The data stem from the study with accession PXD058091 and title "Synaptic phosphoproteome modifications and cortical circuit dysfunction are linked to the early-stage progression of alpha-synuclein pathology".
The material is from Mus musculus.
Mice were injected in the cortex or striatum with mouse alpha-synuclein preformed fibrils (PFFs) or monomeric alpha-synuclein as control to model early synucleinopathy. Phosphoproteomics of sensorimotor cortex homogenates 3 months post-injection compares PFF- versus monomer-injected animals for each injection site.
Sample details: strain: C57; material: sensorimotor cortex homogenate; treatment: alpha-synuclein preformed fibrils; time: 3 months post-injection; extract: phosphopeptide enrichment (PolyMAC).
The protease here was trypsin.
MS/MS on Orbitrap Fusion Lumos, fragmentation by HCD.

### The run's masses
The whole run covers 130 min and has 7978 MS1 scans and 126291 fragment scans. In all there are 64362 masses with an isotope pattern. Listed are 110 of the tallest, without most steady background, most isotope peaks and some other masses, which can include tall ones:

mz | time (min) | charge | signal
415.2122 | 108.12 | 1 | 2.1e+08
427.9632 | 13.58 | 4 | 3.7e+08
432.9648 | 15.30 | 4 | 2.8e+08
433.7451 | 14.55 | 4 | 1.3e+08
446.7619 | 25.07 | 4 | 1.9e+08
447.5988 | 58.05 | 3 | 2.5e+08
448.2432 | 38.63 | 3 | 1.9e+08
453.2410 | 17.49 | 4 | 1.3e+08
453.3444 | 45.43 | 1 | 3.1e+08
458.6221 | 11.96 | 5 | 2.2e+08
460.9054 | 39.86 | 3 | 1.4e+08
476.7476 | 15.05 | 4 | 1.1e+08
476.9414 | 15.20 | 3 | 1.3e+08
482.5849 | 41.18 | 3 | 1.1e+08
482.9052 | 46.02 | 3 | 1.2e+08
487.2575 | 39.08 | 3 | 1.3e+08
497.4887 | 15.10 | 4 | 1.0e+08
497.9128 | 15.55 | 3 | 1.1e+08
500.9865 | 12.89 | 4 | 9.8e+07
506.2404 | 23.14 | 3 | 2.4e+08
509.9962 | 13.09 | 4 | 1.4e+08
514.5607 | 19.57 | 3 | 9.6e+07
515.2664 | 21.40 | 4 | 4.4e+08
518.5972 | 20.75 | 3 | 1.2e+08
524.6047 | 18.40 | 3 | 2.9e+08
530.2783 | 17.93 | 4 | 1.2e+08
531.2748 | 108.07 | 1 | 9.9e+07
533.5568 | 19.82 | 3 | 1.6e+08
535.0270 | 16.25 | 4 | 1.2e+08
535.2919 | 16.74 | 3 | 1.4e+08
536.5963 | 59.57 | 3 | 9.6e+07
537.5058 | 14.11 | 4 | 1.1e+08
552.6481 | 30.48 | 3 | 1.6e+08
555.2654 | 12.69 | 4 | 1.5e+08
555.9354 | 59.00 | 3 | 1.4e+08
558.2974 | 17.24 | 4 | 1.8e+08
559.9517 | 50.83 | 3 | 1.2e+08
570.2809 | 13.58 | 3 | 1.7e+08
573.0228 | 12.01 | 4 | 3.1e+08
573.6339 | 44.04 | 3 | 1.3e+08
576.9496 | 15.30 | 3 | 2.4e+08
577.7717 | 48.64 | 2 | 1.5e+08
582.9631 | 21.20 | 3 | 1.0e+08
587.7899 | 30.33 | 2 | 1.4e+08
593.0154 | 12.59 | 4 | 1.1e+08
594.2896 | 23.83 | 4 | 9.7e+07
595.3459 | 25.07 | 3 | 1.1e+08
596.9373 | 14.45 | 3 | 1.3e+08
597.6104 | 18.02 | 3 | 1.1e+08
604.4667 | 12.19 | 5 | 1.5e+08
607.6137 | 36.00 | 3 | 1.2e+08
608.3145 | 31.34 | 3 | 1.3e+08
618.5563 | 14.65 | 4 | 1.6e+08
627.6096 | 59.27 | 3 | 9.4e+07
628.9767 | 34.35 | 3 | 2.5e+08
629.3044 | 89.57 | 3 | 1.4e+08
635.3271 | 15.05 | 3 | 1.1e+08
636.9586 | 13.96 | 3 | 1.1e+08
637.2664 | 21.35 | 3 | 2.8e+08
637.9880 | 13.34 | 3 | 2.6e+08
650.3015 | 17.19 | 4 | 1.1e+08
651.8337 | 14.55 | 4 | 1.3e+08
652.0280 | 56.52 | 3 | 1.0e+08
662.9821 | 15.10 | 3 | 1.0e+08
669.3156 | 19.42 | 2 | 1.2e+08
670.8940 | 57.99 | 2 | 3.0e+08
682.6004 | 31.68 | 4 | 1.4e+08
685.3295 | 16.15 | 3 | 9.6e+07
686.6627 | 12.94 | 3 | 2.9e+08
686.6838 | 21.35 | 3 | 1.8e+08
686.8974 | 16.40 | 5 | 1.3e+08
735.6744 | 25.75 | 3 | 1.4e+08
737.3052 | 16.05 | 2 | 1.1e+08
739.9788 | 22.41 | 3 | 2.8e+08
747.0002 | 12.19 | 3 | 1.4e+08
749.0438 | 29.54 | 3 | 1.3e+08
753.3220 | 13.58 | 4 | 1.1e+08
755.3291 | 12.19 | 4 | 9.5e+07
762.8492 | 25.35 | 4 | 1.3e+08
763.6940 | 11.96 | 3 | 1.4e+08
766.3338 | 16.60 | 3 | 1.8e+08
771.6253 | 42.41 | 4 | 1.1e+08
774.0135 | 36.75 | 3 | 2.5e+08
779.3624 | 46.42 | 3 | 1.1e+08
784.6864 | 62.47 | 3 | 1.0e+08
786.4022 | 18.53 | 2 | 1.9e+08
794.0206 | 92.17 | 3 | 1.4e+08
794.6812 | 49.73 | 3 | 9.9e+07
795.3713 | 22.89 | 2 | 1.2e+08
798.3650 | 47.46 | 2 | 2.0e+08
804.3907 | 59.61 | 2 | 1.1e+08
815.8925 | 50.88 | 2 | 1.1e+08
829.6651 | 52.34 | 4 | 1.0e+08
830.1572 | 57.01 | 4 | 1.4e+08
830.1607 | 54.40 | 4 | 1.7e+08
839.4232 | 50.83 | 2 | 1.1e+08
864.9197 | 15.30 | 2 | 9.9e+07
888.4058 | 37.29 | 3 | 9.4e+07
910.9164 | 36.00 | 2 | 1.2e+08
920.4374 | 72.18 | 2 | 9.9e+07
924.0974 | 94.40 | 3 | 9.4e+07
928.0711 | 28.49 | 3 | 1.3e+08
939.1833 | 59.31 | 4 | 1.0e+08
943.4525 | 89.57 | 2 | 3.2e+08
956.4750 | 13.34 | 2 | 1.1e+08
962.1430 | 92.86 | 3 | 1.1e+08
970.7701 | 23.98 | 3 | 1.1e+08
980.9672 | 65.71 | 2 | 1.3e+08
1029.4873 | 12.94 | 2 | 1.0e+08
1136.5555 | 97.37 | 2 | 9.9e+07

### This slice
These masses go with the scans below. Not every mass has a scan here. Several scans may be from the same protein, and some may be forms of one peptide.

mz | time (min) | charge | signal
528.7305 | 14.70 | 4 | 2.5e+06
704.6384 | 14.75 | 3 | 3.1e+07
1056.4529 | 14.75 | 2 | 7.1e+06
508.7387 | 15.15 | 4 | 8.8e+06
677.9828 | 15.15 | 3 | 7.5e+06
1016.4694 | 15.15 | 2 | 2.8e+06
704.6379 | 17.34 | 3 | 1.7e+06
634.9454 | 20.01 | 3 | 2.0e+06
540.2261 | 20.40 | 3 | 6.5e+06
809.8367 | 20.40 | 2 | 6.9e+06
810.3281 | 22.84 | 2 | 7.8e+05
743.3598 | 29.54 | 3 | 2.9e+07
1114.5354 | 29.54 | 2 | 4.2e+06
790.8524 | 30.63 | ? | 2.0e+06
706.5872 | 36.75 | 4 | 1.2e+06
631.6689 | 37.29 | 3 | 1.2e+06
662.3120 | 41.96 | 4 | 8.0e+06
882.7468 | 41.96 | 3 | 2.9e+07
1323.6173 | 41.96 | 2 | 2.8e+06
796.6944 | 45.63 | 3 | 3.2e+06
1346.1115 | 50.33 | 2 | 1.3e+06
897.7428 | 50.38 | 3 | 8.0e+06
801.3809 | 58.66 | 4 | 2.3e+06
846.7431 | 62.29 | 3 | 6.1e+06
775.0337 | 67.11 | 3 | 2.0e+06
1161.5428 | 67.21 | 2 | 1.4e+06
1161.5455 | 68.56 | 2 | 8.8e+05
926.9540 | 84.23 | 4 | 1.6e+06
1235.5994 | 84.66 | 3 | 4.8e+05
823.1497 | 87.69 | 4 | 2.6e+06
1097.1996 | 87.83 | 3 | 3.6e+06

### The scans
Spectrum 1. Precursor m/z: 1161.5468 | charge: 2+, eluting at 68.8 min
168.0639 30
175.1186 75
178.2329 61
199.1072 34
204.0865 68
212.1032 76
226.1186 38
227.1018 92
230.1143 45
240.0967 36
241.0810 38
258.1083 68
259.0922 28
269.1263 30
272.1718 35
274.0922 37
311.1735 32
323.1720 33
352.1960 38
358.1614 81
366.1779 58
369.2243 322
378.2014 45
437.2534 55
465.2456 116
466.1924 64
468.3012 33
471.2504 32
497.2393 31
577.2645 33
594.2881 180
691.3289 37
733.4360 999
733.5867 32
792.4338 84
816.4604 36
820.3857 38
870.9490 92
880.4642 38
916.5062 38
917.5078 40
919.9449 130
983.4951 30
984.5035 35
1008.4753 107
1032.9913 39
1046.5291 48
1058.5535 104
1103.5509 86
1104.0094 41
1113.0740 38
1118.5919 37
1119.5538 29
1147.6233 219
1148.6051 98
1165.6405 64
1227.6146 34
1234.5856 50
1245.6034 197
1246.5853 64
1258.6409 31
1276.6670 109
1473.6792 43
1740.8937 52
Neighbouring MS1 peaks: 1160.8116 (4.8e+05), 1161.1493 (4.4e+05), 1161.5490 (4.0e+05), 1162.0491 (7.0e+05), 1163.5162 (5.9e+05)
Match: QEPEPGPNVEPSFT[Phospho]PPAVPPR [90%] or QEPEPGPNVEPS[Phospho]FTPPAVPPR [10%]
The doubt is over which residue is modified.
Peak identities for the leading candidate:
y1: 175.1186
y2: 272.1718
y3: 369.2243
y7: 733.4360
y11: 1245.6034
y17²⁺: 919.9449
y19²⁺: 1032.9913
b2: 258.1083
y3-NH3: 352.1960
y11-H3PO4: 1147.6233
y12-H3PO4: 1276.6670
y17-H3PO4: 1740.8937
y17-H3PO4²⁺: 870.9490
b2-H2O: 240.0967
b2-NH3: 241.0810
b4-H2O: 466.1924
a2: 230.1143
int EP-CO: 199.1072
int PN: 212.1032
int EP: 227.1018
int GPN: 269.1263
int PNV: 311.1735
int PGPN: 366.1779
int PGPNV: 465.2456
int PGPNVE: 594.2881

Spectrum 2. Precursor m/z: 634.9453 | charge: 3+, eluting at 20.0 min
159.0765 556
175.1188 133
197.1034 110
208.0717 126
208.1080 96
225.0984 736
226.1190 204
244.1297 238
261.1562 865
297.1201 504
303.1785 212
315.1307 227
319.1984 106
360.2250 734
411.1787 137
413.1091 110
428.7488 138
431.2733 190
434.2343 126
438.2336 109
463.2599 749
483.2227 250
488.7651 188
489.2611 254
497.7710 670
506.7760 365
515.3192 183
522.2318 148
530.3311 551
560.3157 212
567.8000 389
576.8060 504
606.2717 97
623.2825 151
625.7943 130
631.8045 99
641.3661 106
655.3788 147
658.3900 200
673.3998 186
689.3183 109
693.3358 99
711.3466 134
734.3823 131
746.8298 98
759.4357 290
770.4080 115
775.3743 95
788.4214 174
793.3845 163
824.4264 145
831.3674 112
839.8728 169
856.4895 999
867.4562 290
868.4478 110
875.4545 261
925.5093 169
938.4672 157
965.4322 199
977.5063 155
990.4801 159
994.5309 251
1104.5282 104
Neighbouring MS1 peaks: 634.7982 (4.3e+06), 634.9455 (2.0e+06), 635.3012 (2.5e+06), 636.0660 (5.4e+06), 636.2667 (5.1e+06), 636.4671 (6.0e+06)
Match: SHWDDGTNDSDLEKGAR [99%]
Peak identities:
y1: 175.1188
y3: 303.1785
y4: 431.2733
y5: 560.3157
y6: 673.3998
y7: 788.4214
y8: 875.4545
y8²⁺: 438.2336
y9: 990.4801
y10: 1104.5282
y12²⁺: 631.8045
y13²⁺: 689.3183
y14²⁺: 746.8298
y15²⁺: 839.8728
b2: 225.0984
b3: 411.1787
y7-H2O: 770.4080
y12-NH3²⁺: 623.2825
a2: 197.1034

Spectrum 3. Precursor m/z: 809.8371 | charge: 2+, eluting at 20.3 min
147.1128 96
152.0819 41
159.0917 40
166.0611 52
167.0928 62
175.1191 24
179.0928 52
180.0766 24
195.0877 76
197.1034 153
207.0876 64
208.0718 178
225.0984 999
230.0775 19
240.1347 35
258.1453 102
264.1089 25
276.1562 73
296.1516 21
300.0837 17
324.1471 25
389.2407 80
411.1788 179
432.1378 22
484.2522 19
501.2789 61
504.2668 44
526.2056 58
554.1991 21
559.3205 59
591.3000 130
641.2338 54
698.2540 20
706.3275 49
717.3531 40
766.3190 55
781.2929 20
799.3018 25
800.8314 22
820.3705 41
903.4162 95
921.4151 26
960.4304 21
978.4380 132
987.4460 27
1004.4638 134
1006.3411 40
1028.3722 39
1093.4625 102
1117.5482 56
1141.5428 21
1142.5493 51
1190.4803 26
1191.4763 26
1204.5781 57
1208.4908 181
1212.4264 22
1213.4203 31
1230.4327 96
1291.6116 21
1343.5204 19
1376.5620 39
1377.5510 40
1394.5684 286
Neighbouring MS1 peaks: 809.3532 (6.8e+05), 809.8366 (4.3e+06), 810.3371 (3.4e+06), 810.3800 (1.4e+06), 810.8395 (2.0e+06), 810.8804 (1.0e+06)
Compared with scan 2, this peptide measures about 284.15 Da lighter. Recurring here: that scan's b2 and b3. Moved by the same mass: scan 2's y5 to 276.1562 (y2 here), y6 to 389.2407 (y3 here), y7 to 504.2668 (y4 here), y8 to 591.3000 (y5 here), y9 to 706.3275 (y6 here).
Match: SHWDDGTNDSDLEK [99%]
Peak identities:
y1: 147.1128
y2: 276.1562
y3: 389.2407
y4: 504.2668
y5: 591.3000
y6: 706.3275
y7: 820.3705
y8: 921.4151
y9: 978.4380
y10: 1093.4625
y11: 1208.4908
y12: 1394.5684
y13²⁺: 766.3190
b2: 225.0984
b3: 411.1788
b4: 526.2056
b5: 641.2338
b6: 698.2540
b7: 799.3018
b9: 1028.3722
b11: 1230.4327
b12: 1343.5204
y2-H2O: 258.1453
y9-H2O: 960.4304
y11-H2O: 1190.4803
y11-NH3: 1191.4763
y12-H2O: 1376.5620
y12-NH3: 1377.5510
b2-H2O: 207.0876
b7-H2O: 781.2929
b11-H2O: 1212.4264
a2: 197.1034
p-H2O²⁺: 800.8314
int ND: 230.0775
int HW-CO: 296.1516
int HW: 324.1471
int NDSD: 432.1378
int HWDD: 554.1991
immonium W: 159.0917
b11-H2O 13C: 1213.4203
Likely also present: VDNSSLTGESEPQTR (2+, m/z 810.38): y1 175.1191, y4 501.2789, y6 717.3531, y8 903.4162, y9 1004.4638, y10 1117.5482, y11 1204.5781, y12 1291.6116

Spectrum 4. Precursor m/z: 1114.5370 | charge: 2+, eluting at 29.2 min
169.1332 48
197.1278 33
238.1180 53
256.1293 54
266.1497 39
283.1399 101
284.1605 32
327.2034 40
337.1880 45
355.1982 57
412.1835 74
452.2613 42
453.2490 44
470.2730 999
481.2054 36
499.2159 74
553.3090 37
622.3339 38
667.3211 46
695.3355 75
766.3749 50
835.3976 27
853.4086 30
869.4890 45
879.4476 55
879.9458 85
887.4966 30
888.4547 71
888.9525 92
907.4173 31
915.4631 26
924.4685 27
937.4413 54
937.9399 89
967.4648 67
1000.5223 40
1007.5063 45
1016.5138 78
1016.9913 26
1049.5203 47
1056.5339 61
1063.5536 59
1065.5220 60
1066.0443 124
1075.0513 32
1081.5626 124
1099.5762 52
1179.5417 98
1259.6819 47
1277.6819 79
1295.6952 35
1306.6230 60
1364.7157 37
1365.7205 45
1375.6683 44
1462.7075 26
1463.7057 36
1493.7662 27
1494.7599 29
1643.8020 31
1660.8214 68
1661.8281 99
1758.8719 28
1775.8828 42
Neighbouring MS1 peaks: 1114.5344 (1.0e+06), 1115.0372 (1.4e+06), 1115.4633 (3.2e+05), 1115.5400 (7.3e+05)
Match: VPSAPGQESPVPDTKST[Phospho]PPTR [90%]
Peak identities:
y4: 470.2730
y8: 967.4648
y10: 1179.5417
y12: 1375.6683
y13: 1462.7075
y17²⁺: 937.4413
b2: 197.1278
b3: 284.1605
b4: 355.1982
b8: 766.3749
b9: 853.4086
b11: 1049.5203
y4-H2O: 452.2613
y4-NH3: 453.2490
y5-H3PO4: 553.3090
y8-H3PO4: 869.4890
y10-H3PO4: 1081.5626
y12-H3PO4: 1277.6819
y13-H3PO4: 1364.7157
y14-H3PO4: 1493.7662
y17-H3PO4: 1775.8828
y17-H3PO4²⁺: 888.4547
b3-H2O: 266.1497
b4-H2O: 337.1880
b9-H2O: 835.3976
b17-H3PO4: 1660.8214
b18-H3PO4²⁺: 879.4476
a2: 169.1332
a4: 327.2034
int PSA-H2O: 238.1180
int PSA: 256.1293
int PGQ: 283.1399
int PGQE: 412.1835
int PGQES: 499.2159
b18-H3PO4²⁺ 13C: 879.9458
y17-H3PO4²⁺ 13C: 888.9525
y17²⁺ 13C: 937.9399
y13-H3PO4 13C: 1365.7205
y13 13C: 1463.7057
y14-H3PO4 13C: 1494.7599
b17-H3PO4 13C: 1661.8281

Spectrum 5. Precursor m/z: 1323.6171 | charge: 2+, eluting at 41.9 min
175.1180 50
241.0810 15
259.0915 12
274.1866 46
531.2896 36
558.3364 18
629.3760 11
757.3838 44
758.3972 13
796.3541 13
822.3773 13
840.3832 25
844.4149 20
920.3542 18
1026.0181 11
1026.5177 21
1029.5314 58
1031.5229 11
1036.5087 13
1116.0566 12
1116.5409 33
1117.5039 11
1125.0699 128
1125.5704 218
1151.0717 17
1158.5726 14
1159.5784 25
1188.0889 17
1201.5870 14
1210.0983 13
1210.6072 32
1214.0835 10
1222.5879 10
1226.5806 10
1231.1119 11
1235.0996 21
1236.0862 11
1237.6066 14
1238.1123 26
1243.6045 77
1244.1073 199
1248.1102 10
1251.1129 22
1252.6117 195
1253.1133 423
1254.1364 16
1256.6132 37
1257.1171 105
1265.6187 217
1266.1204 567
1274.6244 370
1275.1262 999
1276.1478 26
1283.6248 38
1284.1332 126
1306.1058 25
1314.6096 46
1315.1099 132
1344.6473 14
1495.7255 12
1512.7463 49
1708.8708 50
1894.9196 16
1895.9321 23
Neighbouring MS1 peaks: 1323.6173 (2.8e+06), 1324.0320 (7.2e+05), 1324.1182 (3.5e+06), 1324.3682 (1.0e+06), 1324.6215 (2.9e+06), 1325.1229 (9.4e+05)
Match: ETS[Phospho]PTRGEPVPAWEGKSPEQEVR [90%]
Peak identities:
y1: 175.1180
y2: 274.1866
y4: 531.2896
y6: 757.3838
y7: 844.4149
y9: 1029.5314
y10: 1158.5726
y11: 1344.6473
y13: 1512.7463
y15: 1708.8708
y17: 1894.9196
y18²⁺: 1026.0181
y20²⁺: 1125.0699
y13-NH3: 1495.7255
y20-H2O²⁺: 1116.0566
y20-NH3²⁺: 1116.5409
y21-H3PO4²⁺: 1159.5784
y22-H3PO4²⁺: 1210.0983
b8-H3PO4: 840.3832
b8-H2O: 920.3542
b10-H3PO4: 1036.5087
p-H3PO4²⁺: 1274.6244
p-H2O²⁺: 1314.6096
p-NH3²⁺: 1315.1099
y18²⁺ 13C: 1026.5177
y20²⁺ 13C: 1125.5704
y22-H3PO4²⁺ 13C: 1210.6072
p-H3PO4²⁺ 13C: 1275.1262
y17 13C: 1895.9321

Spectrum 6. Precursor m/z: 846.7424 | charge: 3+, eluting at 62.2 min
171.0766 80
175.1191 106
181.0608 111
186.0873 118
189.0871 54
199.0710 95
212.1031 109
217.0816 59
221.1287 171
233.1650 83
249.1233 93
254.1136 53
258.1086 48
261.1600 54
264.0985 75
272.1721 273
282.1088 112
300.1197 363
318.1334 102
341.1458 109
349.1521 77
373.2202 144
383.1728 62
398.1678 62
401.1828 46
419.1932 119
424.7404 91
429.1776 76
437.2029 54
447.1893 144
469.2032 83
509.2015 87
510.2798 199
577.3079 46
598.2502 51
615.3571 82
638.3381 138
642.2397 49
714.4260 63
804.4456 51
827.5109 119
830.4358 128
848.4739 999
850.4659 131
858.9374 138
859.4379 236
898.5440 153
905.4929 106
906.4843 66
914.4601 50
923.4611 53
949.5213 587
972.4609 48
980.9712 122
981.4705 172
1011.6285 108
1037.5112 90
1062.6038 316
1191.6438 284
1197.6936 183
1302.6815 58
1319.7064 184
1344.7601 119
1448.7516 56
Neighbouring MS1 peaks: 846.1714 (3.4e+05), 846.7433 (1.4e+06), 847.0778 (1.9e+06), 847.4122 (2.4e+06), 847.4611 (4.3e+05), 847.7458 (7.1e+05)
Match: ESTFLDEGPNEQEITPLQHTPR [99%]
Peak identities:
y1: 175.1191
y2: 272.1721
y3: 373.2202
y4: 510.2798
y5: 638.3381
y7: 848.4739
y7²⁺: 424.7404
y8: 949.5213
y9: 1062.6038
y10: 1191.6438
y11: 1319.7064
y12: 1448.7516
y15²⁺: 858.9374
y16²⁺: 923.4611
y17²⁺: 980.9712
y18²⁺: 1037.5112
b2: 217.0816
b3: 318.1334
y11-NH3: 1302.6815
y16-H2O²⁺: 914.4601
y17-NH3²⁺: 972.4609
b2-H2O: 199.0710
b3-H2O: 300.1197
b4-H2O: 447.1893
a2: 189.0871
int PN: 212.1031
int TF-CO: 221.1287
int FL-CO: 233.1650
int TF: 249.1233
int EQ: 258.1086
int FL: 261.1600
int PNE: 341.1458
int EGPN: 398.1678
int PNEQ: 469.2032
int PLQHT: 577.3079
int PNEQE: 598.2502
y15²⁺ 13C: 859.4379
y17²⁺ 13C: 981.4705

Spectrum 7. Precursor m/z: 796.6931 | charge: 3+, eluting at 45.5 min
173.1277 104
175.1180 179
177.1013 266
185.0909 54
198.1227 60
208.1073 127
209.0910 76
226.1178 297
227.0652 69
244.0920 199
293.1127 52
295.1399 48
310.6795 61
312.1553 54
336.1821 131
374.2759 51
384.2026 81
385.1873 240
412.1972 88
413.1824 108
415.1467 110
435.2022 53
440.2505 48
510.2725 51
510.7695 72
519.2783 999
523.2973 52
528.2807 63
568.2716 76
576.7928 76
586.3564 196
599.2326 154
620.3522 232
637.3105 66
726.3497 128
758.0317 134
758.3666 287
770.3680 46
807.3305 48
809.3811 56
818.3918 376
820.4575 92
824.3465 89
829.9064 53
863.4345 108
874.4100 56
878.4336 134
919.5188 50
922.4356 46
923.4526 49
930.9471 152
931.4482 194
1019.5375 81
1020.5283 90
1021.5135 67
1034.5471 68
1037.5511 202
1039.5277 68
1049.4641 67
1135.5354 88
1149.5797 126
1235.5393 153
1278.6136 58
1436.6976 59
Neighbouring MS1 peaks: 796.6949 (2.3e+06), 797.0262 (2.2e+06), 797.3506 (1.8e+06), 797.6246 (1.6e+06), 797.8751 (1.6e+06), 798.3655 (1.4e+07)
Match: QPGFPQPSPSDDPSLS[Phospho]PRQDR [70%] or QPGFPQPSPSDDPS[Phospho]LSPRQDR [15%]
The doubt is over which residue is modified.
Peak identities for the leading candidate:
y1: 175.1180
y5²⁺: 336.1821
y9: 1135.5354
y9²⁺: 568.2716
b2: 226.1178
y9-H3PO4: 1037.5511
y9-H3PO4²⁺: 519.2783
y10-H3PO4²⁺: 576.7928
y13-H3PO4²⁺: 726.3497
y15-H3PO4²⁺: 818.3918
y17-H3PO4²⁺: 930.9471
b2-H2O: 208.1073
b2-NH3: 209.0910
b4-H2O: 412.1972
b4-NH3: 413.1824
b6-H2O: 637.3105
b12-H2O: 1235.5393
a2: 198.1227
int PS: 185.0909
int QD: 244.0920
int PSDD: 415.1467
int PSPSDD: 599.2326
y17-H3PO4²⁺ 13C: 931.4482

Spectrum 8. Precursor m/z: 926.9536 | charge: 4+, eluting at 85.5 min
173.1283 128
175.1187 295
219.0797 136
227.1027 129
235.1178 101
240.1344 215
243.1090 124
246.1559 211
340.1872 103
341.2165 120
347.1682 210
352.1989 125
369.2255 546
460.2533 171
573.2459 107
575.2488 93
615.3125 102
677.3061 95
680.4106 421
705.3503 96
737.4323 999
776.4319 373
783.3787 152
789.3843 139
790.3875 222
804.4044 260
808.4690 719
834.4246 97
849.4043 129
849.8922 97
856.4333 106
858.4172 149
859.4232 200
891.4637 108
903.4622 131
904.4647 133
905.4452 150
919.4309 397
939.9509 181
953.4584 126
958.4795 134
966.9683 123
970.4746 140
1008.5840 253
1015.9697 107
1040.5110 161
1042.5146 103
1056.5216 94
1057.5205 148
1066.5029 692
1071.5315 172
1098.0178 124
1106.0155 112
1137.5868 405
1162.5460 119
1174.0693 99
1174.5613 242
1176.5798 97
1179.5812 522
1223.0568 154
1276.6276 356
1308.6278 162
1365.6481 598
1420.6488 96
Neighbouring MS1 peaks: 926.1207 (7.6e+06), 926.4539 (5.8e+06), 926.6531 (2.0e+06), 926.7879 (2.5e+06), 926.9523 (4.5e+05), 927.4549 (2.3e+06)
Match: S[Phospho]AEKELSSAVSPPNLHSDTPTFSYASLAGPTIPPR [20%] or SAEKELSSAVSPPNLHSDTPTFSY[Phospho]ASLAGPTIPPR [15%] or SAEKELSSAVS[Phospho]PPNLHSDTPTFSYASLAGPTIPPR [5%] or SAEKELS[Phospho]SAVSPPNLHSDTPTFSYASLAGPTIPPR [5%] or other [55%]
The doubt is over which residue is modified.
Peak identities for the leading candidate:
y1: 175.1187
y3: 369.2255
y6: 680.4106
y7: 737.4323
y8: 808.4690
y10: 1008.5840
y3-NH3: 352.1989
b11-H3PO4: 1071.5315
b19-H3PO4²⁺: 966.9683
b23-H2O²⁺: 1223.0568
Likely also present: DMNQGELFDC[Carbamidomethyl]ALLGDR (2+, m/z 927.41): y3 347.1682, y4 460.2533, y7 804.4044, y8 919.4309, y9 1066.5029, y10 1179.5812, y11 1308.6278, y12 1365.6481

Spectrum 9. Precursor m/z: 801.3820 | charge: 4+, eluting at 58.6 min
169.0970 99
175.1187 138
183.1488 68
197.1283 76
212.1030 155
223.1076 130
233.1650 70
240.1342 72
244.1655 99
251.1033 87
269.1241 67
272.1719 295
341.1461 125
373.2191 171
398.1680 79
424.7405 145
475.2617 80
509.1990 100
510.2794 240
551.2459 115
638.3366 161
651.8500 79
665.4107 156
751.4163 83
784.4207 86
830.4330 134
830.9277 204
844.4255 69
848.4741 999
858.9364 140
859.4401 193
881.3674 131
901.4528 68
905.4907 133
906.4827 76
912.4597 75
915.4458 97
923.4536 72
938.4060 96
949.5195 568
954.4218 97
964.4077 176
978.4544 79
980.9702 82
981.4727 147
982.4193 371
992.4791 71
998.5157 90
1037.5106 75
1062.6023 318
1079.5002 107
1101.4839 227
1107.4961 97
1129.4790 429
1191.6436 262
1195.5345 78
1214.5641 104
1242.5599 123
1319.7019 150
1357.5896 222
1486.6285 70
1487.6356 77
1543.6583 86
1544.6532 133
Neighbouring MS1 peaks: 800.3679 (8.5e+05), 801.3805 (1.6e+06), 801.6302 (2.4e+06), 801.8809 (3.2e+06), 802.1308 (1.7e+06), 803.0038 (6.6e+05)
Compared with scan 6, the neutral mass is about 664.29 Da heavier. Shared peaks include that scan's y8, y9, y10, y11, y15²⁺, y16²⁺, y17²⁺ and y18²⁺. Shifted by that mass: scan 6's b2 to 881.3674 (b7 here), b3 to 982.4193 (b8 here).
Match: YSEERESTFLDEGPNEQEITPLQHTPR [99%]
Peak identities:
y1: 175.1187
y2: 272.1719
y3: 373.2191
y4: 510.2794
y5: 638.3366
y6: 751.4163
y7: 848.4741
y7²⁺: 424.7405
y8: 949.5195
y8²⁺: 475.2617
y9: 1062.6023
y10: 1191.6436
y11: 1319.7019
y14²⁺: 830.4330
y15²⁺: 858.9364
y16²⁺: 923.4536
y17²⁺: 980.9702
y18²⁺: 1037.5106
b2: 251.1033
b7: 881.3674
b8: 982.4193
b9: 1129.4790
b10: 1242.5599
b11: 1357.5896
b12: 1486.6285
b13: 1543.6583
y11-NH3²⁺: 651.8500
b8-H2O: 964.4077
a2: 223.1076
a8: 954.4218
a9: 1101.4839
a10: 1214.5641
int PN: 212.1030
int GPN: 269.1241
int PNE: 341.1461
int EGPN: 398.1680
y14²⁺ 13C: 830.9277
y15²⁺ 13C: 859.4401
y17²⁺ 13C: 981.4727
b12 13C: 1487.6356
b13 13C: 1544.6532

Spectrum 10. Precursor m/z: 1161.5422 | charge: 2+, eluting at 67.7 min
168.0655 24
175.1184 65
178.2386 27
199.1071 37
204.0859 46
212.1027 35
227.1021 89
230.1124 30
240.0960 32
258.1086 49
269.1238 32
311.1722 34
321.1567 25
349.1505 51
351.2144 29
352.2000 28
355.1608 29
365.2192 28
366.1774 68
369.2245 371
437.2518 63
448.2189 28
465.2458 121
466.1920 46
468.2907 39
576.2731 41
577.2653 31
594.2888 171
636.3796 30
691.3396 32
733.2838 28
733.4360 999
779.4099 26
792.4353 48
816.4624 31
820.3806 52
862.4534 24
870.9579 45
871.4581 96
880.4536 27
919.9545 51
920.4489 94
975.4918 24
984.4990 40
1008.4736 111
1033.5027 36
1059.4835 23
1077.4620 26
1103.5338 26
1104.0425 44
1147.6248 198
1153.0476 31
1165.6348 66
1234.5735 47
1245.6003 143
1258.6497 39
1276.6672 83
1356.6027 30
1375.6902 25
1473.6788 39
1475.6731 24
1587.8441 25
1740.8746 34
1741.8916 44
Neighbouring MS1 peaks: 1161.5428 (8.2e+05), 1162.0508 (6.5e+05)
Same precursor as scan 1. Shared peaks include that scan's b2, y1, y3, y7, y11 and y17²⁺.
Match: QEPEPGPNVEPSFT[Phospho]PPAVPPR [90%] or QEPEPGPNVEPS[Phospho]FTPPAVPPR [10%]
The doubt is over which residue is modified.
Peak identities for the leading candidate:
y1: 175.1184
y3: 369.2245
y4: 468.2907
y6: 636.3796
y7: 733.4360
y11: 1245.6003
y17²⁺: 919.9545
b2: 258.1086
b3: 355.1608
y3-H2O: 351.2144
y3-NH3: 352.2000
y8-H3PO4: 816.4624
y11-H3PO4: 1147.6248
y12-H3PO4: 1276.6672
y17-H3PO4²⁺: 870.9579
b2-H2O: 240.0960
b4-H2O: 466.1920
b10-H2O: 1059.4835
a2: 230.1124
int EP-CO: 199.1071
int PN: 212.1027
int EP: 227.1021
int GPN: 269.1238
int PNV: 311.1722
int PPAV: 365.2192
int PGPN: 366.1774
int PGPNV: 465.2458
int PGPNVE: 594.2888
y17²⁺ 13C: 920.4489

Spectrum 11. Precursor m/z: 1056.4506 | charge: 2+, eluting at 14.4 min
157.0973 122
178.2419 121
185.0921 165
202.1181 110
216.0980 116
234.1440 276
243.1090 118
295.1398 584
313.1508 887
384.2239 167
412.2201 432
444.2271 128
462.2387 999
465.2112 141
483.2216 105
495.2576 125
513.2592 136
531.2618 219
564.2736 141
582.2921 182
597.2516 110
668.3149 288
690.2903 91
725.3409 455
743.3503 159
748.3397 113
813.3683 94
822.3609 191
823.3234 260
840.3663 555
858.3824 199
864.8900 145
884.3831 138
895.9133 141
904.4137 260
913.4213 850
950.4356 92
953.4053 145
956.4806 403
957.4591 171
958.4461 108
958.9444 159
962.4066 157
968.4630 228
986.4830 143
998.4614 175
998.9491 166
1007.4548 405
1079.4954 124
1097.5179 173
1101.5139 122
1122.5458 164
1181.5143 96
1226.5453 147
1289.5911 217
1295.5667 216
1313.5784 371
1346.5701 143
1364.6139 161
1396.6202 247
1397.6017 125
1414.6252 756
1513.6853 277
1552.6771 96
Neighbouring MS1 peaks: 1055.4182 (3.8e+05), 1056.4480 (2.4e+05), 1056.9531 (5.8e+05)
Match: STPSQVTSEEKDGHS[Phospho]PMSK [99%]
Peak identities:
y2: 234.1440
y4: 462.2387
y7: 823.3234
y17²⁺: 962.4066
b12: 1289.5911
y4-H2O: 444.2271
y5-H3PO4: 531.2618
y6-H3PO4: 668.3149
y7-H3PO4: 725.3409
y8-H3PO4: 840.3663
y9-H3PO4: 968.4630
y10-H3PO4: 1097.5179
y11-H3PO4: 1226.5453
y12-H3PO4: 1313.5784
y13-H3PO4: 1414.6252
y14-H3PO4: 1513.6853
y16-H3PO4²⁺: 864.8900
y17-H3PO4²⁺: 913.4213
y17-H2O²⁺: 953.4053
b5-H2O: 483.2216
b6-H2O: 582.2921
b15-H3PO4: 1552.6771
p-H3PO4²⁺: 1007.4548
int PS-CO: 157.0973
int PS: 185.0921
int SQ: 216.0980
int PSQ-H2O: 295.1398
int PSQ: 313.1508
int PSQV: 412.2201

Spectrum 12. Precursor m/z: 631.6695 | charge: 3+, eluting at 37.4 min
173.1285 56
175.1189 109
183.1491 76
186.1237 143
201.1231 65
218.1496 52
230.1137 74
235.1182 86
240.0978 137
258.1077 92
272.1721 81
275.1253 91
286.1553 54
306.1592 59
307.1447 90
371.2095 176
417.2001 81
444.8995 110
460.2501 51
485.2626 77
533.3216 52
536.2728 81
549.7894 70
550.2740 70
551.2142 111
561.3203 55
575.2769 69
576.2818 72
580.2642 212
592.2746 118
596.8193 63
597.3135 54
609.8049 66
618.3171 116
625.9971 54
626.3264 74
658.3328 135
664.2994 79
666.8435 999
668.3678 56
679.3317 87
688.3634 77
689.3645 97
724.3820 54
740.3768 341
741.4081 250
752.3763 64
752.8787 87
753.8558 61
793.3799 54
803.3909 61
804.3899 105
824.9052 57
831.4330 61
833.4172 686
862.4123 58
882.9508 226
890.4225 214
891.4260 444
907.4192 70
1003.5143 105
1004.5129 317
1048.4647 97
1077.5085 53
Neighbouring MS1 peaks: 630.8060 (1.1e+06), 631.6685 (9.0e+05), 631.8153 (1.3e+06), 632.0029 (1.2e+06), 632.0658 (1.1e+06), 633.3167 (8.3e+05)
Match: KVWFPHELDGQGARPR [99%]
Peak identities:
y1: 175.1189
y2: 272.1721
y7: 741.4081
y7²⁺: 371.2095
y9²⁺: 485.2626
y10²⁺: 549.7894
y11²⁺: 618.3171
y12²⁺: 666.8435
y13²⁺: 740.3768
y14²⁺: 833.4172
y15²⁺: 882.9508
b4: 561.3203
y7-NH3: 724.3820
y11-NH3²⁺: 609.8049
y12-NH3²⁺: 658.3328
y14-NH3²⁺: 824.9052
a4: 533.3216
p-NH3³⁺: 625.9971
int PH: 235.1182
int VW: 286.1553
int PHELD: 592.2746
p-NH3³⁺ 13C: 626.3264
Likely also present: HHAAYVNNLNATEEKYHEALAK (4+, m/z 631.57): y2 218.1496, b2 275.1253, b4 417.2001, b5 580.2642, b6 679.3317, b7 793.3799, y7 831.4330, b8 907.4192

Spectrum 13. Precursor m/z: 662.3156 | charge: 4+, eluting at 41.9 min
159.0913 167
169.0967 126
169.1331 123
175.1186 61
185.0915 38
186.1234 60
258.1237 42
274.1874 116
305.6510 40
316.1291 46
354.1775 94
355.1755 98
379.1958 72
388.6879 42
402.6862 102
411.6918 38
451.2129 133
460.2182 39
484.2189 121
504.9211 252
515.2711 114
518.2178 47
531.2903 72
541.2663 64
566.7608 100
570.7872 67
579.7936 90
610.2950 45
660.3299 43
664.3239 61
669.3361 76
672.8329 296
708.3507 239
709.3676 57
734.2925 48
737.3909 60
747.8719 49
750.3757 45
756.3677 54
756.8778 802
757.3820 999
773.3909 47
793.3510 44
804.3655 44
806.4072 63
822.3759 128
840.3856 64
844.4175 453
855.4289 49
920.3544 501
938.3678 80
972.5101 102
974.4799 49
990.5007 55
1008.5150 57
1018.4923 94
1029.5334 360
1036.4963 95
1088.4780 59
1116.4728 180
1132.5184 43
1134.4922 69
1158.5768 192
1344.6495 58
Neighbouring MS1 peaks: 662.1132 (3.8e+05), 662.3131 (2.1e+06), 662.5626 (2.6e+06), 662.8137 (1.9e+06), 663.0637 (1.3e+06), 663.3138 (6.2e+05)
Same neutral mass as scan 5, at another charge and at about the same time. Recurring here: scan 5's y1, y2, y4, y6, y7, y9, y10 and y11.
Match: ETS[Phospho]PTRGEPVPAWEGKSPEQEVR [65%] or ET[Phospho]SPTRGEPVPAWEGKSPEQEVR [15%] or ETSPT[Phospho]RGEPVPAWEGKSPEQEVR [5%]
The doubt is over which residue is modified.
Peak identities for the leading candidate:
y1: 175.1186
y2: 274.1874
y4: 531.2903
y5: 660.3299
y6: 757.3820
y6²⁺: 379.1958
y7: 844.4175
y8: 972.5101
y9: 1029.5334
y9²⁺: 515.2711
y10: 1158.5768
y10²⁺: 579.7936
y11: 1344.6495
y11²⁺: 672.8329
y12²⁺: 708.3507
y13²⁺: 756.8778
y13³⁺: 504.9211
y14²⁺: 806.4072
y20³⁺: 750.3757
b8: 938.3678
b9²⁺: 518.2178
b10: 1134.4922
y10-H2O²⁺: 570.7872
y11-NH3²⁺: 664.3239
y13-H2O²⁺: 747.8719
b6-H2O: 734.2925
b8-H3PO4: 840.3856
b8-H2O: 920.3544
b10-H3PO4: 1036.4963
b10-H2O: 1116.4728
int PA: 169.0967
int SP: 185.0915
int GK: 186.1234
int AW: 258.1237
int WE: 316.1291
int PAW: 355.1755
int PAWE: 484.2189
int PAWEGK: 669.3361
immonium W: 159.0913

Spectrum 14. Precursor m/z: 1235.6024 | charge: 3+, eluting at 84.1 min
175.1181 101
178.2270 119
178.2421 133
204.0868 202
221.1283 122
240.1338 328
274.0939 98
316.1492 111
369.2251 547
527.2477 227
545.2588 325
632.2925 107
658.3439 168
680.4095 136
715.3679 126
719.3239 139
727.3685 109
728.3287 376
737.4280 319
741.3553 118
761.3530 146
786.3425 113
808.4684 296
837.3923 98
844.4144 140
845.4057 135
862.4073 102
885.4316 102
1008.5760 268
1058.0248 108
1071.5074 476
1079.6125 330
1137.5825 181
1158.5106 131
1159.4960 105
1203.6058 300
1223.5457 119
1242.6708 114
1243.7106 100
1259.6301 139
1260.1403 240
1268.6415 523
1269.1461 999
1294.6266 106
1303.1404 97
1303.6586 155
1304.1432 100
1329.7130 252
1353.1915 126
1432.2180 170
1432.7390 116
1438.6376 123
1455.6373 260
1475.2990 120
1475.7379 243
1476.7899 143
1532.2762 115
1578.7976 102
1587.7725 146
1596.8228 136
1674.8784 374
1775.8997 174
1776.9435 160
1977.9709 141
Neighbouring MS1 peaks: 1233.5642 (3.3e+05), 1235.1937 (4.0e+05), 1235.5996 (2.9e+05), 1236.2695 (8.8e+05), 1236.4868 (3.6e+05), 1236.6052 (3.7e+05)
Match: SAEKELSSAVS[Phospho]PPNLHSDTPTFSYASLAGPTIPPR [85%] or SAEKELSS[Phospho]AVSPPNLHSDTPTFSYASLAGPTIPPR [5%]
The doubt is over which residue is modified.
Peak identities for the leading candidate:
y1: 175.1181
y3: 369.2251
y6: 680.4095
y7: 737.4280
y8: 808.4684
y10: 1008.5760
y11: 1079.6125
y12: 1242.6708
y13: 1329.7130
y14: 1476.7899
y16: 1674.8784
y17: 1775.8997
y19: 1977.9709
y20²⁺: 1058.0248
y24²⁺: 1268.6415
b5: 545.2588
b6: 658.3439
y24-H2O²⁺: 1259.6301
y24-NH3²⁺: 1260.1403
y25-H3PO4²⁺: 1303.1404
b5-H2O: 527.2477
b7-H2O: 727.3685
b9-H2O: 885.4316
b23-NH3²⁺: 1223.5457
y24²⁺ 13C: 1269.1461

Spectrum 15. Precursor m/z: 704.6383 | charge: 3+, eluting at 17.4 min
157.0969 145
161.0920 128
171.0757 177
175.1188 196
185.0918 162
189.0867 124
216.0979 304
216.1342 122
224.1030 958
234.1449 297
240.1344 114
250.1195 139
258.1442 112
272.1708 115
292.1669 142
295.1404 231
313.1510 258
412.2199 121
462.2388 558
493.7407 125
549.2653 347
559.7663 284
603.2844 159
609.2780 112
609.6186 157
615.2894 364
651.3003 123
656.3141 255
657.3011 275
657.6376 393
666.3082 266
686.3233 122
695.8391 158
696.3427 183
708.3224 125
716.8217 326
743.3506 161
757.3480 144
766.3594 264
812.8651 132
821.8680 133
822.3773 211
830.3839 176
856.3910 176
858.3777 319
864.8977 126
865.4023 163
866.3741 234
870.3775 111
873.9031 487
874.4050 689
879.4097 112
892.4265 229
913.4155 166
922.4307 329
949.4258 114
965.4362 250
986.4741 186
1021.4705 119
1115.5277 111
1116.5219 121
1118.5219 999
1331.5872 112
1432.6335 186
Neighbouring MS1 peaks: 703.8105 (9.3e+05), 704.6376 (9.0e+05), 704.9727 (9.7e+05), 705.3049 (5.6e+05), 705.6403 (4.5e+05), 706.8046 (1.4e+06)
Match: ST[Phospho]PSQVTSEEKDGHSPMSK [40%] or S[Phospho]TPSQVTSEEKDGHSPMSK [35%] or STPS[Phospho]QVTSEEKDGHSPMSK [25%]
The doubt is over which residue is modified.
Peak identities for the leading candidate:
y2: 234.1449
y4: 462.2388
y5: 549.2653
y6: 686.3233
y7: 743.3506
y8: 858.3777
y9: 986.4741
y9²⁺: 493.7407
y10: 1115.5277
y12: 1331.5872
y12²⁺: 666.3082
y13: 1432.6335
y13²⁺: 716.8217
y14²⁺: 766.3594
y15²⁺: 830.3839
y16²⁺: 873.9031
y17²⁺: 922.4307
y17³⁺: 615.2894
y2-H2O: 216.1342
y12-H2O²⁺: 657.3011
y14-H2O²⁺: 757.3480
y15-NH3²⁺: 821.8680
y16-H2O²⁺: 864.8977
y17-H2O²⁺: 913.4155
b2-H3PO4: 171.0757
int PSQ-H2O: 295.1404
int PSQ: 313.1510
int PSQV: 412.2199
y16-H2O²⁺ 13C: 865.4023
y16²⁺ 13C: 874.4050
y10 13C: 1116.5219

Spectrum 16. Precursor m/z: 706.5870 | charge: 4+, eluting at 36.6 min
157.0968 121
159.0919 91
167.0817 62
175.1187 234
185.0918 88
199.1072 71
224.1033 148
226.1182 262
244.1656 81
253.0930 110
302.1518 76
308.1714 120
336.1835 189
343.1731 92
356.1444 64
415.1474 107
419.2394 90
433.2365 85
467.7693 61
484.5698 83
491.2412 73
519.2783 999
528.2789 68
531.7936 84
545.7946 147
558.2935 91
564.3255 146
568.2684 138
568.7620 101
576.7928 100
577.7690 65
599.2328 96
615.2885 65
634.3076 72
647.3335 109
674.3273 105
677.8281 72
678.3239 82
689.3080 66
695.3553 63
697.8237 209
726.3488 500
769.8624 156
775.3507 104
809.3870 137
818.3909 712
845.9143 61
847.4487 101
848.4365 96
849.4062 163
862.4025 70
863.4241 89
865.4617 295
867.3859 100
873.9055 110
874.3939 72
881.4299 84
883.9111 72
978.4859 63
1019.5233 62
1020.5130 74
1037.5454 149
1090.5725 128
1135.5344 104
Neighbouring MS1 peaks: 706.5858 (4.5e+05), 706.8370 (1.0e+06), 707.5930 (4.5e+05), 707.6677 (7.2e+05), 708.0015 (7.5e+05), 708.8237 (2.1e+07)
Match: GLHKQPGFPQPSPSDDPSLS[Phospho]PRQDR [85%] or GLHKQPGFPQPSPSDDPS[Phospho]LSPRQDR [15%]
The doubt is over which residue is modified.
Peak identities for the leading candidate:
y1: 175.1187
y5²⁺: 336.1835
y9: 1135.5344
y9²⁺: 568.2684
y13²⁺: 775.3507
y15²⁺: 867.3859
b3: 308.1714
b5: 564.3255
b8: 865.4617
b8²⁺: 433.2365
b10: 1090.5725
b10²⁺: 545.7946
y9-H3PO4: 1037.5454
y9-H3PO4²⁺: 519.2783
y10-H3PO4²⁺: 576.7928
y11-H3PO4²⁺: 634.3076
y12-H3PO4²⁺: 677.8281
y13-H3PO4²⁺: 726.3488
y14-H3PO4²⁺: 769.8624
y15-H3PO4²⁺: 818.3909
b4-NH3: 419.2394
b8-H2O: 847.4487
b8-NH3: 848.4365
int PS-CO: 157.0968
int PS-H2O: 167.0817
int PS: 185.0918
int QP: 226.1182
int PGF: 302.1518
int PSDD: 415.1474
int PSPSDD: 599.2328
y12-H3PO4²⁺ 13C: 678.3239

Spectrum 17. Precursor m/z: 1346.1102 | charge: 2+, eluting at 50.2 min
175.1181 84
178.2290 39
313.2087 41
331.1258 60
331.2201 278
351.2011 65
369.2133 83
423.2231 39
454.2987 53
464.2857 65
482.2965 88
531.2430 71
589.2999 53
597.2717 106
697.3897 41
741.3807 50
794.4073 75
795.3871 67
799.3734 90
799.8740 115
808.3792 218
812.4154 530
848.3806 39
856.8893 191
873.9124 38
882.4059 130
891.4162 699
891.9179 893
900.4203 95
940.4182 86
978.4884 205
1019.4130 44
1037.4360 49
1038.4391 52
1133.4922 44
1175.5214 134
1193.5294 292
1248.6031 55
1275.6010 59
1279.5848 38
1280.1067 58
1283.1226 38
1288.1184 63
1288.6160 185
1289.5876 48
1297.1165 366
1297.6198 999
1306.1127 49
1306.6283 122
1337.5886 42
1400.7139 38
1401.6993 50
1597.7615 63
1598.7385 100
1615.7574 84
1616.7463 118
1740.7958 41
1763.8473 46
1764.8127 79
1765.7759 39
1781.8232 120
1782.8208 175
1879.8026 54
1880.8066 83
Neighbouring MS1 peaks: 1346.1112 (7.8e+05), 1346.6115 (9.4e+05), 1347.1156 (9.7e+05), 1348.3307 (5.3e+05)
Match: APISLSQDPSPPLN[Deamidated]GSTTS[Phospho]C[Carbamidomethyl]GPDRR [90%]
Peak identities:
y1: 175.1181
y2: 331.2201
y17: 1879.8026
b4: 369.2133
b5: 482.2965
b7: 697.3897
b8: 812.4154
y2-H2O: 313.2087
y11-H3PO4: 1175.5214
y15-H3PO4²⁺: 799.3734
y17-H3PO4: 1781.8232
y17-H3PO4²⁺: 891.4162
b4-H2O: 351.2011
b5-H2O: 464.2857
b8-H2O: 794.4073
b8-NH3: 795.3871
b10-H2O: 978.4884
b14-H2O: 1400.7139
b14-NH3: 1401.6993
p-H3PO4²⁺: 1297.1165
p-NH3²⁺: 1337.5886
int SQD: 331.1258
int PPLN[Deamidated]: 423.2231
y15-H3PO4²⁺ 13C: 799.8740
y17-H3PO4²⁺ 13C: 891.9179
p-H3PO4²⁺ 13C: 1297.6198
y17-H3PO4 13C: 1782.8208
y17 13C: 1880.8066

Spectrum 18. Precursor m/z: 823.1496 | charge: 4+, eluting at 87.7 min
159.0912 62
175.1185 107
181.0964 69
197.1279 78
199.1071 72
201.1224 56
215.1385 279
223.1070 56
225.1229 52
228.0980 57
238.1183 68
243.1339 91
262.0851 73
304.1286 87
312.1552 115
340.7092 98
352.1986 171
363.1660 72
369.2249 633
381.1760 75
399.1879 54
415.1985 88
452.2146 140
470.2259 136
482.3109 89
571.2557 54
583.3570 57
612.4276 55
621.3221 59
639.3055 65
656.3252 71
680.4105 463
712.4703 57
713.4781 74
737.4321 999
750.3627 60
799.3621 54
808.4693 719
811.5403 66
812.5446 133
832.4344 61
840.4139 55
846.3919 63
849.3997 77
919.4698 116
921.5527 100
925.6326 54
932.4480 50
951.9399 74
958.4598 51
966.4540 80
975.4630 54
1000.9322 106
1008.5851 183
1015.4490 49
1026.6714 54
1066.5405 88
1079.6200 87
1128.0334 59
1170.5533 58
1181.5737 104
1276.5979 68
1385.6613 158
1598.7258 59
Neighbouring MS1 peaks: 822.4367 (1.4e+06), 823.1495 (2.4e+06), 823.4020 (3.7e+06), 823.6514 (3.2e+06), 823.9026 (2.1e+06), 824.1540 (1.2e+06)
Against scan 14, this peptide measures about 415.22 Da lighter. The peaks in common include that scan's y1, y3, y6, y7, y8, y10 and y11. Shifted by that mass: that scan's b6 to 243.1339 (b2 here).
Match: ELSSAVS[Phospho]PPNLHSDTPTFSYASLAGPTIPPR [50%] or ELSSAVSPPNLHSDT[Phospho]PTFSYASLAGPTIPPR [15%] or ELSSAVSPPNLHS[Phospho]DTPTFSYASLAGPTIPPR [5%] or other [30%]
The doubt is over which residue is modified.
Peak identities for the leading candidate:
y1: 175.1185
y3: 369.2249
y4: 482.3109
y5: 583.3570
y6: 680.4105
y6²⁺: 340.7092
y7: 737.4321
y8: 808.4693
y9: 921.5527
y10: 1008.5851
y11: 1079.6200
y27³⁺: 958.4598
b2: 243.1339
y3-NH3: 352.1986
b2-H2O: 225.1229
b3-H2O: 312.1552
b4-H2O: 399.1879
b5-H2O: 470.2259
b7-H3PO4: 656.3252
b19-H3PO4²⁺: 975.4630
b19-H2O²⁺: 1015.4490
a2: 215.1385
int TP-H2O: 181.0964
int TP: 199.1071
int LS: 201.1224
Likely also present: TC[Carbamidomethyl]GFDFSGALEDISK (2+, m/z 823.87): b2 262.0851, y9 919.4698, y10 1066.5405, y11 1181.5737, y13 1385.6613

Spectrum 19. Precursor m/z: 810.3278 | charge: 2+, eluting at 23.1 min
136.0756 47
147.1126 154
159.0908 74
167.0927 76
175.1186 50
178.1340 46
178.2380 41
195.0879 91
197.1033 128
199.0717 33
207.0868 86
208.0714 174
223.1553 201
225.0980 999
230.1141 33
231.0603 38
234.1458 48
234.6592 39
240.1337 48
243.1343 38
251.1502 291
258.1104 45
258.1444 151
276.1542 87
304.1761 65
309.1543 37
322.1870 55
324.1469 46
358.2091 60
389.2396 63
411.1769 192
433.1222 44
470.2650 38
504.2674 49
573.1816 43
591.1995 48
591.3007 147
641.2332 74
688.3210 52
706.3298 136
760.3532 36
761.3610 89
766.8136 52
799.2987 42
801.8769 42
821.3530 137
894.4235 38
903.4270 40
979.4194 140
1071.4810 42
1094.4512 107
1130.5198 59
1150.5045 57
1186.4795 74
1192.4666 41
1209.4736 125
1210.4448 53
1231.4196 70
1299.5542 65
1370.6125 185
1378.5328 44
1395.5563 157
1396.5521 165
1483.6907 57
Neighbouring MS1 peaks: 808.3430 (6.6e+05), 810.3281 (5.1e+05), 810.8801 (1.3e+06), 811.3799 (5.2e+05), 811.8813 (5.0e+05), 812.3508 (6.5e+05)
Compared with scan 3, this peptide measures about 0.98 Da heavier. The peaks in common include that scan's b5, b7, y1, y2, y3, y4, y5 and y6. Moved by the same mass: scan 3's b11 to 1231.4196, y7 to 821.3530, y9 to 979.4194, y10 to 1094.4512, y11 to 1209.4736.
Match: SHWDDGTN[Deamidated]DSDLEK [99%]
Peak identities:
y1: 147.1126
y2: 276.1542
y3: 389.2396
y4: 504.2674
y5: 591.3007
y6: 706.3298
y7: 821.3530
y9: 979.4194
y10: 1094.4512
y11: 1209.4736
y12: 1395.5563
y13²⁺: 766.8136
b2: 225.0980
b3: 411.1769
b5: 641.2332
b7: 799.2987
b11: 1231.4196
y2-H2O: 258.1444
y6-H2O: 688.3210
y11-NH3: 1192.4666
y12-NH3: 1378.5328
b2-H2O: 207.0868
a2: 197.1033
int DD: 231.0603
int LE: 243.1343
int HW: 324.1469
int N[Deamidated]DSD: 433.1222
immonium W: 159.0908
y12 13C: 1396.5521

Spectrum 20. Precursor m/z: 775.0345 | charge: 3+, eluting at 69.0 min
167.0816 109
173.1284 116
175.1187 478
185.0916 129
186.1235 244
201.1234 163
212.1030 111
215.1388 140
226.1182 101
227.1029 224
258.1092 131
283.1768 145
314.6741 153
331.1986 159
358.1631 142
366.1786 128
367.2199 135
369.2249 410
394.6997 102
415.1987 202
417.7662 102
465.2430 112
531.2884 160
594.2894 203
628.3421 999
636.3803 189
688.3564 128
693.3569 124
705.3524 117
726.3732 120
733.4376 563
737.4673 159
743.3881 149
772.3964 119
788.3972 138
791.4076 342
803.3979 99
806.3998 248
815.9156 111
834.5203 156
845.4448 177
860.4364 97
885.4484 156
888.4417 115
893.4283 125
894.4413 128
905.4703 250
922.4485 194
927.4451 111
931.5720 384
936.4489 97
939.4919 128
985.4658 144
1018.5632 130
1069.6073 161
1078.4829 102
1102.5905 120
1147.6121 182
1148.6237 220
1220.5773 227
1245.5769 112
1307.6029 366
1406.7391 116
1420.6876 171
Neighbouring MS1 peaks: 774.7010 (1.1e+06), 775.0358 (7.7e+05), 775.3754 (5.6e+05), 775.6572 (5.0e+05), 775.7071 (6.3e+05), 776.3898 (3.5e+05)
Match: QEPEPGPNVEPS[Phospho]FTPPAVPPR selected as M+1 [35%] or QEPEPGPNVEPSFT[Phospho]PPAVPPR selected as M+1 [30%] or other [35%]
The doubt is over which residue is modified.
Peak identities for the leading candidate:
y1: 175.1187
y3: 369.2249
y6: 636.3803
y7: 733.4376
y7²⁺: 367.2199
b2: 258.1092
y11-H3PO4: 1147.6121
y11-H3PO4 13C: 1148.6237

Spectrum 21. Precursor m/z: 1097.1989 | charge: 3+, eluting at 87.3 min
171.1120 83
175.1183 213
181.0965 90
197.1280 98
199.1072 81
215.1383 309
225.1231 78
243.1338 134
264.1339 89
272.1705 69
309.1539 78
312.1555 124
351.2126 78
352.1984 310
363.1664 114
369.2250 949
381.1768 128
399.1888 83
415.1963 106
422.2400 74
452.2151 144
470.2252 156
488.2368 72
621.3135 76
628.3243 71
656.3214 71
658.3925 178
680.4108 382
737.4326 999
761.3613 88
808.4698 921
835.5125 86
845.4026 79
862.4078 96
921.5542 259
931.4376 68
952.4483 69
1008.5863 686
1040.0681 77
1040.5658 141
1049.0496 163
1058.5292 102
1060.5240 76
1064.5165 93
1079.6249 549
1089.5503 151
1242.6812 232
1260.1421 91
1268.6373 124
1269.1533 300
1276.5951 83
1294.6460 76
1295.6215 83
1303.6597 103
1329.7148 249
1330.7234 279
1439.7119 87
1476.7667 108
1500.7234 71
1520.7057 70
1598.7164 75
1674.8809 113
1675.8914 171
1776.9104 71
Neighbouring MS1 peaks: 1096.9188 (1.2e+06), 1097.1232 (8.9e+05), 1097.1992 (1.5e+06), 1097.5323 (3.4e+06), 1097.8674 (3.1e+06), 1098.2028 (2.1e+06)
Relative to scan 14, the neutral mass is about 415.21 Da lighter. Recurring here: that scan's y8, y10, y11, y12, y13, y14, y16 and y24²⁺. Shifted by that mass: that scan's b6 to 243.1338 (b2 here).
Match: ELSSAVS[Phospho]PPNLHSDTPTFSYASLAGPTIPPR [95%]
Peak identities:
y1: 175.1183
y2: 272.1705
y3: 369.2250
y6: 680.4108
y7: 737.4326
y8: 808.4698
y9: 921.5542
y10: 1008.5863
y11: 1079.6249
y12: 1242.6812
y13: 1329.7148
y14: 1476.7667
y16: 1674.8809
y24²⁺: 1268.6373
b2: 243.1338
b5: 488.2368
y3-H2O: 351.2126
y3-NH3: 352.1984
y24-NH3²⁺: 1260.1421
b2-H2O: 225.1231
b3-H2O: 312.1555
b4-H2O: 399.1888
b5-H2O: 470.2252
b7-H3PO4: 656.3214
b29-H2O²⁺: 1500.7234
a2: 215.1383
int AV: 171.1120
int TP-H2O: 181.0965
int TP: 199.1072
int PPN: 309.1539
int PPNL: 422.2400
y13 13C: 1330.7234
y16 13C: 1675.8914

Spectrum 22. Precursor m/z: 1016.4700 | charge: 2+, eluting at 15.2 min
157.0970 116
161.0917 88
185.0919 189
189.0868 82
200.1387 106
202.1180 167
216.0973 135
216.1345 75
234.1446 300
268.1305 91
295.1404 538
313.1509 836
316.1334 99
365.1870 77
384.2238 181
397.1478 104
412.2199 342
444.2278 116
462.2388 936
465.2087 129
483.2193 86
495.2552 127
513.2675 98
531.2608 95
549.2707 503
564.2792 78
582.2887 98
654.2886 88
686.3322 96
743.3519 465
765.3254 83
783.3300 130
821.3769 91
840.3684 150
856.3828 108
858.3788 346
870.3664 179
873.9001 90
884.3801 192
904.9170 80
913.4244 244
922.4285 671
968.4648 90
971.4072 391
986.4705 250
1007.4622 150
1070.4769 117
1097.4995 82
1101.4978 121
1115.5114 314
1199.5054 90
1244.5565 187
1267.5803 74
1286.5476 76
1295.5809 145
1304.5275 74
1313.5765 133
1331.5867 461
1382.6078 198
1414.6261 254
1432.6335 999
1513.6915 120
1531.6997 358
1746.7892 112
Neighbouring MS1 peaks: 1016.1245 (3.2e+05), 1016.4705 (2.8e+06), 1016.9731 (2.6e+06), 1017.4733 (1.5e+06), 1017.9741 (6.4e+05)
Relative to scan 11, this peptide measures about 79.96 Da lighter. Recurring here: scan 11's y2 and y4. Moved by the same mass, divided by the ion's charge: scan 11's y7 to 743.3519, y17²⁺ to 922.4285.
Match: STPSQVTSEEKDGHSPMSK [99%]
Peak identities:
y2: 234.1446
y3: 365.1870
y4: 462.2388
y5: 549.2707
y6: 686.3322
y7: 743.3519
y8: 858.3788
y9: 986.4705
y10: 1115.5114
y11: 1244.5565
y12: 1331.5867
y13: 1432.6335
y14: 1531.6997
y16: 1746.7892
y16²⁺: 873.9001
y17²⁺: 922.4285
b2: 189.0868
y2-H2O: 216.1345
y4-H2O: 444.2278
y5-H2O: 531.2608
y8-H2O: 840.3684
y9-H2O: 968.4648
y10-H2O: 1097.4995
y12-H2O: 1313.5765
y13-H2O: 1414.6261
y14-H2O: 1513.6915
y15-H2O²⁺: 821.3769
y17-H2O²⁺: 913.4244
b3-H2O: 268.1305
b5-H2O: 483.2193
b6-H2O: 582.2887
a2: 161.0917
p-H2O²⁺: 1007.4622
int PS-CO: 157.0970
int PS: 185.0919
int SQ: 216.0973
int PSQ-H2O: 295.1404
int PSQ: 313.1509
int SPM: 316.1334
int DGHS: 397.1478
int PSQV: 412.2199
int PSQVT: 513.2675

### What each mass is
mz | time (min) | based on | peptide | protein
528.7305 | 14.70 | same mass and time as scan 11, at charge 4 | STPSQVTSEEKDGHS[Phospho]PMSK | Map1a
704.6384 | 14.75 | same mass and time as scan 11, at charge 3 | STPSQVTSEEKDGHS[Phospho]PMSK | Map1a
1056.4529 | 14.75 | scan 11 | STPSQVTSEEKDGHS[Phospho]PMSK | Map1a
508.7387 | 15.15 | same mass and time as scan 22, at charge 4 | STPSQVTSEEKDGHSPMSK | Map1a
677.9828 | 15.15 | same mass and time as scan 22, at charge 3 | STPSQVTSEEKDGHSPMSK | Map1a
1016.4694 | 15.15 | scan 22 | STPSQVTSEEKDGHSPMSK | Map1a
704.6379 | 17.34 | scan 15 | ST[Phospho]PSQVTSEEKDGHSPMSK (site uncertain) | Map1a
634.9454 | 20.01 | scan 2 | SHWDDGTNDSDLEKGAR | Map1a
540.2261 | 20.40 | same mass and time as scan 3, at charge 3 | SHWDDGTNDSDLEK | Map1a
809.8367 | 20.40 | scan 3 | SHWDDGTNDSDLEK | Map1a
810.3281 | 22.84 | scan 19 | SHWDDGTN[Deamidated]DSDLEK | Map1a
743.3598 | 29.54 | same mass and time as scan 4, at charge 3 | VPSAPGQESPVPDTKST[Phospho]PPTR | Map1a
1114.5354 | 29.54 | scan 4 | VPSAPGQESPVPDTKST[Phospho]PPTR | Map1a
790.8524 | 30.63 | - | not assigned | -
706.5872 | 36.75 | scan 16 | GLHKQPGFPQPSPSDDPSLS[Phospho]PRQDR (site uncertain) | Ppp1r14a
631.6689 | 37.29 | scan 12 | KVWFPHELDGQGARPR | Map1a
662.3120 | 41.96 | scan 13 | ETS[Phospho]PTRGEPVPAWEGKSPEQEVR (site uncertain) | Map1a
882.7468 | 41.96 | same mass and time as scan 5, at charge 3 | ETS[Phospho]PTRGEPVPAWEGKSPEQEVR | Map1a
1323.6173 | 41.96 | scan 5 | ETS[Phospho]PTRGEPVPAWEGKSPEQEVR | Map1a
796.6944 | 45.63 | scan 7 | QPGFPQPSPSDDPSLS[Phospho]PRQDR (site uncertain) | Ppp1r14a
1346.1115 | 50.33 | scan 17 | APISLSQDPSPPLN[Deamidated]GSTTS[Phospho]C[Carbamidomethyl]GPDRR | Map1a
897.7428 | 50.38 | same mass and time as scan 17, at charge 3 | APISLSQDPSPPLN[Deamidated]GSTTS[Phospho]C[Carbamidomethyl]GPDRR | Map1a
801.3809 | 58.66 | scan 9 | YSEERESTFLDEGPNEQEITPLQHTPR | Map1a
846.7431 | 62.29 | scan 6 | ESTFLDEGPNEQEITPLQHTPR | Map1a
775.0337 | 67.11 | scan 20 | QEPEPGPNVEPS[Phospho]FTPPAVPPR selected as M+1 (only a guess) | Map1a, if the peptide is right
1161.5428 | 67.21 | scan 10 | QEPEPGPNVEPSFT[Phospho]PPAVPPR (site uncertain) | Map1a
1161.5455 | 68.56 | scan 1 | QEPEPGPNVEPSFT[Phospho]PPAVPPR (site uncertain) | Map1a
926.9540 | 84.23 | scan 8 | S[Phospho]AEKELSSAVSPPNLHSDTPTFSYASLAGPTIPPR (only a guess) | Map1a, if the peptide is right
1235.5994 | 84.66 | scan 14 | SAEKELSSAVS[Phospho]PPNLHSDTPTFSYASLAGPTIPPR (site uncertain) | Map1a
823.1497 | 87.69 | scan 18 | ELSSAVS[Phospho]PPNLHSDTPTFSYASLAGPTIPPR (uncertain) | Map1a, if the peptide is right
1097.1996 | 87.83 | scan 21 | ELSSAVS[Phospho]PPNLHSDTPTFSYASLAGPTIPPR | Map1a

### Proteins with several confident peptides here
- Scans 1, 2, 3, 4, 5, 6, 9, 10, 11, 12, 13, 14, 15, 17, 19, 21 and 22: 12 peptides of Microtubule-associated protein 1A (Map1a, Q9QYR6). These scans cover residues 1632-1654, 1677-1719, 1781-1801, 1983-2063, 2073-2089 and 2623-2641 of its 2776 residues. Scans 8, 18 and 20 may belong here too.
- Scans 7 and 16: 2 peptides of Protein phosphatase 1 regulatory subunit 14A (Ppp1r14a, Q91VC7). These scans cover residues 117-141 of its 147 residues.